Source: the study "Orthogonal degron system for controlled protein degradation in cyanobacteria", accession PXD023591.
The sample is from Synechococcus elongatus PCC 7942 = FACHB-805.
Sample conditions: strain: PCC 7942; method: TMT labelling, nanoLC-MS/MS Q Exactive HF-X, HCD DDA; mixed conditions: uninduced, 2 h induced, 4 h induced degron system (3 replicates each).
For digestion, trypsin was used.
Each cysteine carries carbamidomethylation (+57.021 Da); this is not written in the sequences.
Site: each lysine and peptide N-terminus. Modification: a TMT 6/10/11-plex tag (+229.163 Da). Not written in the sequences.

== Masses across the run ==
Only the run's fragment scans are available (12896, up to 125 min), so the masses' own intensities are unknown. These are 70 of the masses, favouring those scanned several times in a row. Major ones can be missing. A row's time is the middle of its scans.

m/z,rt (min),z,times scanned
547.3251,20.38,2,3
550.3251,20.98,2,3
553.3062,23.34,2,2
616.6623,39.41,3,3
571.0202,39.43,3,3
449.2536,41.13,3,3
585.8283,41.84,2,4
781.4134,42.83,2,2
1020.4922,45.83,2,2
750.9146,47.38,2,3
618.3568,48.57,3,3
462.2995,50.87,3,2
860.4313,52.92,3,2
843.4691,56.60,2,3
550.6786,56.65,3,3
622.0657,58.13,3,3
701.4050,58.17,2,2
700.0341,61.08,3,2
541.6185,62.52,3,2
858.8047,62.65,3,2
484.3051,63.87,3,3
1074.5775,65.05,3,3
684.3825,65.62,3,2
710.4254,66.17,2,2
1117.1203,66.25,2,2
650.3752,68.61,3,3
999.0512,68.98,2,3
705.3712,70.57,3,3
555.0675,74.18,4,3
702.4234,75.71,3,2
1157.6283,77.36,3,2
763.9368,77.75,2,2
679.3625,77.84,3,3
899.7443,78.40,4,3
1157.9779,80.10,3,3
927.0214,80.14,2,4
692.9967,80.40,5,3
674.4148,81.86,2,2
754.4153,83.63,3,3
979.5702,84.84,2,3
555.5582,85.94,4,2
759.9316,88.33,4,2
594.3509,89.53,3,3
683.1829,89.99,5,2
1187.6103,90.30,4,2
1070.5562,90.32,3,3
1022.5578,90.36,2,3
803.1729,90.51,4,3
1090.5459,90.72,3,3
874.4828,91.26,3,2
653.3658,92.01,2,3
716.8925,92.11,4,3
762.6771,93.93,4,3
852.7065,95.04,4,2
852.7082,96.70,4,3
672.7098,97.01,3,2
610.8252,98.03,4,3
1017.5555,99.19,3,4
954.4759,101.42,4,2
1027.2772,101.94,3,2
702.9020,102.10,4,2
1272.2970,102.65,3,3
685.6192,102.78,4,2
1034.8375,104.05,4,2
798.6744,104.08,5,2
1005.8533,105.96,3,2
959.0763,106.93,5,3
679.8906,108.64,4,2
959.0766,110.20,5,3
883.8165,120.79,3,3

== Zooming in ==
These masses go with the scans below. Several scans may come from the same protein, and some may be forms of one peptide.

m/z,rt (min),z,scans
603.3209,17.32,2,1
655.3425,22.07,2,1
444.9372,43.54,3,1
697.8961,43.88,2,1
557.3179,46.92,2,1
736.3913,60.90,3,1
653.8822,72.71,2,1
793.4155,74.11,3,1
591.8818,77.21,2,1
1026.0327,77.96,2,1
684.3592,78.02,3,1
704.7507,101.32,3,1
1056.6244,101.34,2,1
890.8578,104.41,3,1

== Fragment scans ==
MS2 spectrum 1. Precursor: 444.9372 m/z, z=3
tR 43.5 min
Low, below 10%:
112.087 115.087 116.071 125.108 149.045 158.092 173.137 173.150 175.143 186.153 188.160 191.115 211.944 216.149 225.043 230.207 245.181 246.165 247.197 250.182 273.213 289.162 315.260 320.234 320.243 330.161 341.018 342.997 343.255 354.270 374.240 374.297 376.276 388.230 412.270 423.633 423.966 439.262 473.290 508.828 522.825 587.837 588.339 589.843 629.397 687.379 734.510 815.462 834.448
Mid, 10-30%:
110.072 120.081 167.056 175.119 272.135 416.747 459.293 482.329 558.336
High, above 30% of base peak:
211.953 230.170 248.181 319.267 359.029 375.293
Peak labels:
175.119,y1 +R
289.162,y2 +N
388.230,y3 +V
558.336,y5 +GL
687.379,y6 +E
834.448,y7 +F
343.255,b1 +L
250.182,b2^2 +R
416.747,b5^2 +FEG
473.290,b6^2 +L
522.825,b7^2 +V
158.092,y1-NH3
272.135,y2-NH3
482.329,b2-NH3
629.397,b3-NH3
815.462,b5-NH3
315.260,a1
439.262,p-NH3^3
112.087,imm(R-NH3)
120.081,imm(F)
230.170,intact tag
Proposed sequence: LRFEGLVNR
How sure: high
Source protein: Uncharacterized protein (Synpcc7942_1561, Q31MX8)

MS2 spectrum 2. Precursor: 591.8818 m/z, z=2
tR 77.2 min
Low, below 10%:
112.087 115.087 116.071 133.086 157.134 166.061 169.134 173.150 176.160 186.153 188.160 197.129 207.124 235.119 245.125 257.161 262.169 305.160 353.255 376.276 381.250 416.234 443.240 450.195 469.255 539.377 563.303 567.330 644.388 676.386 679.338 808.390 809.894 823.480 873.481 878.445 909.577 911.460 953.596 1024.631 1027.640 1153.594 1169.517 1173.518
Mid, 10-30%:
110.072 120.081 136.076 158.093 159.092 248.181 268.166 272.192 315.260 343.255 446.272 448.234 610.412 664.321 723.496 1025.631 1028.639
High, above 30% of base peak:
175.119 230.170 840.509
Peak labels:
175.119,y1 +R
644.388,y5
840.509,y7 +PV
343.255,b1 +L
539.377,b3 +PV
610.412,b4 +A
723.496,b5 +L
909.577,b6 +W
158.093,y1-NH3
257.161,y2-NH3
443.240,y3-NH3
823.480,y7-NH3
315.260,a1
268.166,PVA internal
381.250,PVAL internal
567.330,PVALW internal
112.087,imm(R-NH3)
159.092,imm(W)
230.170,intact tag
Proposed sequence: LPVALWVR
How sure: high
Source protein: Uncharacterized protein (Synpcc7942_0617, Q31QM0)

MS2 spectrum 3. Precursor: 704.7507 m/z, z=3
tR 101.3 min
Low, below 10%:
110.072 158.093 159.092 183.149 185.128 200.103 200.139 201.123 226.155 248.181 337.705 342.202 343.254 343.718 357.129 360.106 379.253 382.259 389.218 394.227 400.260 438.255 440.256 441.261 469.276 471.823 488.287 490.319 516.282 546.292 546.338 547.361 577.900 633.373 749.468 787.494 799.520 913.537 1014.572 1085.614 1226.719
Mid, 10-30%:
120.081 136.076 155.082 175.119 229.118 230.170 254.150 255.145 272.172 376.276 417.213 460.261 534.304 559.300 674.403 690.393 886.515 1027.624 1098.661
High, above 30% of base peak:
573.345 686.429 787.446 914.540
Peak labels:
175.119,y1 +R
272.172,y2 +P
534.304,y4 +YV
633.373,y5 +V
690.393,y6 +G
787.446,y7 +P
394.227,y7^2
886.515,y8 +V
1014.572,y9 +Q
1085.614,y10 +A
460.261,b2 +TE
573.345,b3 +L
686.429,b4 +L
799.520,b5 +L
914.540,b6 +D
1027.624,b7 +L
1098.661,b8 +A
1226.719,b9 +Q
158.093,y1-NH3
255.145,y2-NH3
155.082,PG internal
185.128,LA internal
200.103,AQ internal
201.123,LD-CO internal
229.118,LD internal
254.150,VPG internal
342.202,LLD internal
417.213,PGVY internal
516.282,PGVYV internal
136.076,imm(Y)
230.170,intact tag
Proposed sequence: TELLLDLAQVPGVYVPR
How sure: high
Source protein: Elongator protein 3/MiaB/NifB (Synpcc7942_0877, Q31PW2)

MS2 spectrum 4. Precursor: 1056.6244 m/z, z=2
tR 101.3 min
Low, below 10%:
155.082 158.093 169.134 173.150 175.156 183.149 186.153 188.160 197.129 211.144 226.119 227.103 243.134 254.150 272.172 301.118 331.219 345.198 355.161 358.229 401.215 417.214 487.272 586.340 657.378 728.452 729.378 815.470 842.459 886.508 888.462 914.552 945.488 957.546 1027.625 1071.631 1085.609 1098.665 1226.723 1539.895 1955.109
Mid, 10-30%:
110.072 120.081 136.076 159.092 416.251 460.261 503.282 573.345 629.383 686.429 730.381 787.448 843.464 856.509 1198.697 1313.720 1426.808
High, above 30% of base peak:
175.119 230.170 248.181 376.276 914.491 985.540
Same neutral mass as scan 3, at another charge and at about the same time. Recurring here: scan 3's b7, b8, b9, y1, y2, y7, y8 and y10.
Peak labels:
175.119,y1 +R
272.172,y2 +P
787.448,y7
886.508,y8 +V
1085.609,y10 +AQ
1198.697,y11 +L
1313.720,y12 +D
1426.808,y13 +L
1539.895,y14 +L
331.219,b1 +T
460.261,b2 +E
573.345,b3 +L
686.429,b4 +L
1027.625,b7 +LDL
1098.665,b8 +A
1226.723,b9 +Q
158.093,y1-NH3
254.150,VPG internal
417.214,PGVY internal
136.076,imm(Y)
230.170,intact tag
Proposed sequence: TELLLDLAQVPGVYVPR
How sure: high
Source protein: Elongator protein 3/MiaB/NifB (Synpcc7942_0877, Q31PW2)

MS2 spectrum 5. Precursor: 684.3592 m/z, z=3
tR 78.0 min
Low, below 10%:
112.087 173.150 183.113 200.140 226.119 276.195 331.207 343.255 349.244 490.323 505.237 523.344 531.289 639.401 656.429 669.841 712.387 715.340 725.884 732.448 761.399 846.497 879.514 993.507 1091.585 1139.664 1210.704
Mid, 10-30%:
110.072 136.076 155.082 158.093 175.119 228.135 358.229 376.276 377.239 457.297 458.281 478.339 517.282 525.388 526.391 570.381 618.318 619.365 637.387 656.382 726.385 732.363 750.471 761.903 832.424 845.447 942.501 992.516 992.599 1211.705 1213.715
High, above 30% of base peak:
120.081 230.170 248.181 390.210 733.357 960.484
Peak labels:
175.119,y1 +R
390.210,y4 +GTG
505.237,y5 +D
732.363,y7 +NL
845.447,y8 +L
992.516,y9 +F
1091.585,y10 +V
517.282,b3 +TGE
733.357,b5 +TD
832.424,b6 +V
960.484,b7 +Q
158.093,y1-NH3
715.340,b5-H2O
112.087,imm(R-NH3)
120.081,imm(F)
230.170,intact tag
Proposed sequence: TGETDVQVFLNLDGTGR
How sure: high
Source protein: Imidazoleglycerol-phosphate dehydratase (hisB, Q31S12)
Probable co-eluting peptide: FIELNFK [z=2] - y1 376.276, b2 490.323, y2 523.344, b3 619.365, y3 637.387, b4 732.448, y4 750.471, b5 846.497, y5 879.514, y6 992.599

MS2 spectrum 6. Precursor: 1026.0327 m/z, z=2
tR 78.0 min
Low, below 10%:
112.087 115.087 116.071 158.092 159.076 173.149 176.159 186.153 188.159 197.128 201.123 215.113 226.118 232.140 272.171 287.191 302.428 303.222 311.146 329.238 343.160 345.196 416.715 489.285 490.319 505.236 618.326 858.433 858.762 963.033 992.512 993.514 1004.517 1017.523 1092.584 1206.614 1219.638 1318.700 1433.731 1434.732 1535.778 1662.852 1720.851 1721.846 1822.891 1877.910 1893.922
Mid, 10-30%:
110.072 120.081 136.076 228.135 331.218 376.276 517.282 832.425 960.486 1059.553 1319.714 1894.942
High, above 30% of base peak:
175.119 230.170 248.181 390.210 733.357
Same neutral mass as scan 5, in a different charge state and at about the same time. Shared peaks include scan 5's b3, b5, b6, b7, y1, y4, y5 and y9.
Peak labels:
175.119,y1 +R
232.140,y2 +G
390.210,y4 +GT
505.236,y5 +D
992.512,y9
1219.638,y11 +QV
1318.700,y12 +V
1720.851,y16
331.218,b1 +T
517.282,b3 +GE
618.326,b4 +T
733.357,b5 +D
832.425,b6 +V
960.486,b7 +Q
1059.553,b8 +V
1206.614,b9 +F
1319.714,b10 +L
1433.731,b11 +N
158.092,y1-NH3
215.113,y2-NH3
303.222,a1
489.285,a3
1017.523,p-NH3^2
159.076,GT internal
228.135,VQ internal
343.160,DVQ internal
112.087,imm(R-NH3)
120.081,imm(F)
230.170,intact tag
993.514,y9 13C
1434.732,b11 13C
Proposed sequence: TGETDVQVFLNLDGTGR
How sure: high
Source protein: Imidazoleglycerol-phosphate dehydratase (hisB, Q31S12)

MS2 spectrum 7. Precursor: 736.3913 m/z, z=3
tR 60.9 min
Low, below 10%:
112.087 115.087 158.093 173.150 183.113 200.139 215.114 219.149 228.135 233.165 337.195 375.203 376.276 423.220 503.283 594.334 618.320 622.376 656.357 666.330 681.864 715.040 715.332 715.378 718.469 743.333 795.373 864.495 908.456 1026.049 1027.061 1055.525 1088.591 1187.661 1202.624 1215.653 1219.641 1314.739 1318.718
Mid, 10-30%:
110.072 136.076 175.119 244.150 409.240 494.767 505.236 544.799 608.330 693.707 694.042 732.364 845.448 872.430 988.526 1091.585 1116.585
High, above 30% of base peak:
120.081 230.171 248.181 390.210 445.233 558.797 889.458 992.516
Against scan 5, this peptide measures about 156.10 Da heavier. The peaks in common include that scan's y1, y4, y5, y7, y8, y9 and y10. Shifted by that mass: that scan's b5 to 889.458 (b6 here), b6 to 988.526 (b7 here), b7 to 1116.585 (b8 here).
Peak labels:
175.119,y1 +R
390.210,y4 +GTG
505.236,y5 +D
618.320,y6 +L
732.364,y7 +N
845.448,y8 +L
992.516,y9 +F
1091.585,y10 +V
1219.641,y11 +Q
1318.718,y12 +V
337.195,b4^2
889.458,b6 +TD
445.233,b6^2
988.526,b7 +V
494.767,b7^2
1116.585,b8 +Q
558.797,b8^2
1215.653,b9 +V
608.330,b9^2
681.864,b10^2 +F
158.093,y1-NH3
215.114,y2-NH3
715.332,y7-NH3
1202.624,y11-NH3
656.357,b4-NH3
872.430,b6-NH3
1088.591,a8
1187.661,a9
200.139,VQ-CO internal
228.135,VQ internal
375.203,QVF internal
112.087,imm(R-NH3)
120.081,imm(F)
230.171,intact tag
Proposed sequence: RTGETDVQVFLNLDGTGR
How sure: high
Source protein: Imidazoleglycerol-phosphate dehydratase (hisB, Q31S12)

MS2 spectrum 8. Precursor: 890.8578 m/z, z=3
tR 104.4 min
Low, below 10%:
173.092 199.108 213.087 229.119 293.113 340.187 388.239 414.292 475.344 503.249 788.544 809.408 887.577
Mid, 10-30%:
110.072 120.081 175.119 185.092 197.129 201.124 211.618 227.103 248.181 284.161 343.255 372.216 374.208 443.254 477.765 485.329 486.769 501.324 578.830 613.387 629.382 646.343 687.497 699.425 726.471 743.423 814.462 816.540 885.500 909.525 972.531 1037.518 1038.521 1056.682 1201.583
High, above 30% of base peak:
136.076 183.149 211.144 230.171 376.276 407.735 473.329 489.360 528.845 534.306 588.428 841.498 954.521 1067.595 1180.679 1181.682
Peak labels:
376.276,y1 +K
489.360,y2 +L
588.428,y3 +V
687.497,y4 +V
816.540,y5 +E
887.577,y6 +A
343.255,b1 +L
414.292,b2 +A
485.329,b3 +A
613.387,b4 +Q
726.471,b5 +L
841.498,b6 +D
1067.595,b8 +PE
1180.679,b9 +L
340.187,PEL internal
374.208,PIY internal
503.249,PIYE internal
136.076,imm(Y)
230.171,intact tag
1181.682,b9 13C
Proposed sequence: LAAQLDPELPIYETAEVVLK
How sure: high
Source protein: Elongator protein 3/MiaB/NifB (Synpcc7942_0877, Q31PW2)

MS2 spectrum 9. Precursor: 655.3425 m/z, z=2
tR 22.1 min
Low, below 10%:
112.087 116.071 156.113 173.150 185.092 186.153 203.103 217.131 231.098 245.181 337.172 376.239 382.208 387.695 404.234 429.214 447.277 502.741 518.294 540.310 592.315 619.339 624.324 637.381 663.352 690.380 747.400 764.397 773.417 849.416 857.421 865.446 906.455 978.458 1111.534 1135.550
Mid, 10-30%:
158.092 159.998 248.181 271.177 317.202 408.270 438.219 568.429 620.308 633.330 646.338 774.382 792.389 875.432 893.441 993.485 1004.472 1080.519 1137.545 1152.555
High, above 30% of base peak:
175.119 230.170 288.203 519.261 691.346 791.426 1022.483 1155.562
Peak labels:
175.119,y1 +R
288.203,y2 +L
518.294,y4 +TE
619.339,y5 +T
690.380,y6 +A
791.426,y7 +T
906.455,y8 +D
993.485,y9 +S
317.202,b1 +S
404.234,b2 +S
519.261,b3 +D
620.308,b4 +T
691.346,b5 +A
792.389,b6 +T
893.441,b7 +T
1022.483,b8 +E
158.092,y1-NH3
271.177,y2-NH3
773.417,y7-H2O
774.382,b6-H2O
875.432,b7-H2O
1004.472,b8-H2O
376.239,a2
592.315,a4
663.352,a5
764.397,a6
865.446,a7
646.338,p-H2O^2
185.092,TT-H2O internal
203.103,TT internal
231.098,TE internal
112.087,imm(R-NH3)
230.170,intact tag
Proposed sequence: SSDTATTELR
How sure: high
Source protein: NIL domain-containing protein (Synpcc7942_0917, Q31PS2)

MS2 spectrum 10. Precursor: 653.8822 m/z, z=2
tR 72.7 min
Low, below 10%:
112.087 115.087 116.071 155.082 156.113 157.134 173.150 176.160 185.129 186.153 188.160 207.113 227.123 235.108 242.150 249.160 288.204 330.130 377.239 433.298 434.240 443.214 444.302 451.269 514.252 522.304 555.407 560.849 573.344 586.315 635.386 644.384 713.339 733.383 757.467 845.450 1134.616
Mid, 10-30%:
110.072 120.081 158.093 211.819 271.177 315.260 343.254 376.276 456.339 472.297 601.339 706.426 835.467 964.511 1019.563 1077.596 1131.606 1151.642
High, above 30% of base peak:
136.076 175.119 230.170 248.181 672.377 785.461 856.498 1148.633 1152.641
Peak labels:
175.119,y1 +R
288.204,y2 +L
451.269,y3 +Y
522.304,y4 +A
635.386,y5 +I
706.426,y6 +A
835.467,y7 +E
964.511,y8 +E
343.254,b1 +I
472.297,b2 +E
601.339,b3 +E
672.377,b4 +A
785.461,b5 +I
856.498,b6 +A
1019.563,b7 +Y
158.093,y1-NH3
271.177,y2-NH3
434.240,y3-NH3
315.260,a1
444.302,a2
573.344,a3
644.384,a4
757.467,a5
157.134,AI-CO internal
185.129,AI internal
207.113,AY-CO internal
235.108,AY internal
330.130,EEA internal
443.214,EEAI internal
112.087,imm(R-NH3)
136.076,imm(Y)
230.170,intact tag
Proposed sequence: IEEAIAYLR
How sure: high
Source protein: NIL domain-containing protein (Synpcc7942_0917, Q31PS2)

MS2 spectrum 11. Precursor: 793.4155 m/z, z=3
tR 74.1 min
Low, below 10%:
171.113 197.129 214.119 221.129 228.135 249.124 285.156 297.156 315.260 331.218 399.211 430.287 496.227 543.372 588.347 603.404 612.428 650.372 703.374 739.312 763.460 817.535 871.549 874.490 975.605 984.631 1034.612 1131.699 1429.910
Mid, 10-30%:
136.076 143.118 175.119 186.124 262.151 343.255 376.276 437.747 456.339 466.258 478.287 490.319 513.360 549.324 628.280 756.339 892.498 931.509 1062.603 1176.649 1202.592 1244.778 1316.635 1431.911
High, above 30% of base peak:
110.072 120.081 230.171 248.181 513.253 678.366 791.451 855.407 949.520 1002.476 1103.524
Peak labels:
175.119,y1 +R
262.151,y2 +S
399.211,y3 +H
513.253,y4 +N
628.280,y5 +D
756.339,y6 +Q
855.407,y7 +V
1002.476,y8 +F
1103.524,y9 +T
1202.592,y10 +V
1316.635,y11 +N
331.218,b1 +T
478.287,b2 +F
549.324,b3 +A
678.366,b4 +E
791.451,b5 +L
892.498,b6 +T
949.520,b7 +G
1062.603,b8 +L
1176.649,b9 +N
496.227,y4-NH3
739.312,y6-NH3
874.490,b6-H2O
931.509,b7-H2O
650.372,a4
763.460,a5
1034.612,a8
143.118,GL-CO internal
171.113,GL internal
186.124,NV-CO internal
214.119,NV internal
221.129,TF-CO internal
228.135,LN internal
249.124,TF internal
285.156,GLN internal
110.072,imm(H)
120.081,imm(F)
230.171,intact tag
Proposed sequence: TFAELTGLNVTFVQDNHSR
How sure: high
Source protein: dTDP-4-dehydrorhamnose 3,5-epimerase (Synpcc7942_2098, Q31LE1)

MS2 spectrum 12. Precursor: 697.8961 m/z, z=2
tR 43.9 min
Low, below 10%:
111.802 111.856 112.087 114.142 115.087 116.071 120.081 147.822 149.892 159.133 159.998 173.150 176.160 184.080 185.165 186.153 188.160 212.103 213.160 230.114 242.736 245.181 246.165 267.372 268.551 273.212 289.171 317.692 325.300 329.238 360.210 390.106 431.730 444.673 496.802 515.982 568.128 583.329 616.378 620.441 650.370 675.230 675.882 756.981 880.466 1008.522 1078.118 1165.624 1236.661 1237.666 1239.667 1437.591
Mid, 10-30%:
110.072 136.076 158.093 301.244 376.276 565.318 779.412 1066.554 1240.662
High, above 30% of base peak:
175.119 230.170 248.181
Peak labels:
175.119,y1 +R
616.378,y5
1066.554,y9
329.238,b1 +V
650.370,b4 +GTY
779.412,b5 +E
880.466,b6 +T
1008.522,b7 +Q
158.093,y1-NH3
301.244,a1
112.087,imm(R-NH3)
136.076,imm(Y)
230.170,intact tag
Proposed sequence: VGTYETQLVR
How sure: high
Source protein: Imidazoleglycerol-phosphate dehydratase (hisB, Q31S12)

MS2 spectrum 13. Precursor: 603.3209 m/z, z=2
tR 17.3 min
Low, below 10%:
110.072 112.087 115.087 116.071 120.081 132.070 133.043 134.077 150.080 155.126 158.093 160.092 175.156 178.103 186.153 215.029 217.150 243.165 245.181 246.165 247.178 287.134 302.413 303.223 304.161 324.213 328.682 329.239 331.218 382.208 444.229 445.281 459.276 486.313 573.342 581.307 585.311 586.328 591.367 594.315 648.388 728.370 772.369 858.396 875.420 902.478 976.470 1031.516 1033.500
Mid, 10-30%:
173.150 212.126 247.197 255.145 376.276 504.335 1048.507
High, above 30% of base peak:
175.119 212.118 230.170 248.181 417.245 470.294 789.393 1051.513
Peak labels:
175.119,y1 +R
304.161,y2 +E
417.245,y3 +L
875.420,y7
331.218,b1 +T
459.276,b2 +Q
789.393,b5 +QSD
902.478,b6 +L
1031.516,b7 +E
158.093,y1-NH3
287.134,y2-NH3
858.396,y7-NH3
772.369,b5-NH3
303.223,a1
594.315,p-H2O^2
112.087,imm(R-NH3)
230.170,intact tag
Proposed sequence: TQQSDLER
How sure: high
Source protein: Uncharacterized protein (Synpcc7942_1561, Q31MX8)

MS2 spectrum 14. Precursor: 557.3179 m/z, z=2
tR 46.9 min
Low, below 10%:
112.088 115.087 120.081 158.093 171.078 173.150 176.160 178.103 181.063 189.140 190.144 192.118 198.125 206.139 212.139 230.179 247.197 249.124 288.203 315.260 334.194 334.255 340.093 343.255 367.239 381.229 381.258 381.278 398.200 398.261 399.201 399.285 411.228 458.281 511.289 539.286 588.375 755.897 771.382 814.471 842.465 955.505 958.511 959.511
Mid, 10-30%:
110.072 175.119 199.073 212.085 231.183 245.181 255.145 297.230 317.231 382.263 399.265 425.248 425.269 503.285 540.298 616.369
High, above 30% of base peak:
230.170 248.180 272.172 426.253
Peak labels:
175.119,y1 +R
272.172,y2 +P
771.382,y6
343.255,b1 +L
503.285,b2 +C
616.369,b3 +I
842.465,b5 +PE
158.093,y1-NH3
255.145,y2-NH3
315.260,a1
588.375,a3
814.471,a5
112.088,imm(R-NH3)
230.170,intact tag
Proposed sequence: LCIPEPR
How sure: high
Source protein: NIL domain-containing protein (Synpcc7942_0917, Q31PS2)

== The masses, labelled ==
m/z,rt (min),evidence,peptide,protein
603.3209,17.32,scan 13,TQQSDLER,Uncharacterized protein (Q31MX8)
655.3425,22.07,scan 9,SSDTATTELR,NIL domain-containing protein (Q31PS2)
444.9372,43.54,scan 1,LRFEGLVNR,Uncharacterized protein (Q31MX8)
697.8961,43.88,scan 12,VGTYETQLVR,hisB
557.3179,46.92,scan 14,LCIPEPR,NIL domain-containing protein (Q31PS2)
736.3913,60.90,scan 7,RTGETDVQVFLNLDGTGR,hisB
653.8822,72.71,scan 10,IEEAIAYLR,NIL domain-containing protein (Q31PS2)
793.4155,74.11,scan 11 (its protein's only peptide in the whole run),TFAELTGLNVTFVQDNHSR,"dTDP-4-dehydrorhamnose 3,5-epimerase (Q31LE1) (rests on one peptide)"
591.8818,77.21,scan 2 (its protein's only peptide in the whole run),LPVALWVR,Uncharacterized protein (Q31QM0) (rests on one peptide)
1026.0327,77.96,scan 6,TGETDVQVFLNLDGTGR,hisB
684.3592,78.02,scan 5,TGETDVQVFLNLDGTGR,hisB
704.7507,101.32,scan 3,TELLLDLAQVPGVYVPR,Elongator protein 3/MiaB/NifB (Q31PW2)
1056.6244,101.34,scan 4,TELLLDLAQVPGVYVPR,Elongator protein 3/MiaB/NifB (Q31PW2)
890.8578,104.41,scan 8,LAAQLDPELPIYETAEVVLK,Elongator protein 3/MiaB/NifB (Q31PW2)

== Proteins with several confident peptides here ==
- Scans 1 and 13: 2 peptides of Uncharacterized protein (Synpcc7942_1561, Q31MX8). These scans cover residues 2-9 and 107-115 of its 168 residues.
- Scans 3, 4 and 8: 2 peptides of Elongator protein 3/MiaB/NifB (Synpcc7942_0877, Q31PW2). These scans cover residues 197-213 and 726-745 of its 872 residues.
- Scans 5, 6, 7 and 12: 3 peptides of Imidazoleglycerol-phosphate dehydratase (hisB, Q31S12). These scans cover residues 23-40 and 140-149 of its 209 residues.
- Scans 9, 10 and 14: 3 peptides of NIL domain-containing protein (Synpcc7942_0917, Q31PS2). These scans cover residues 2-11, 14-20 and 65-73 of its 88 residues.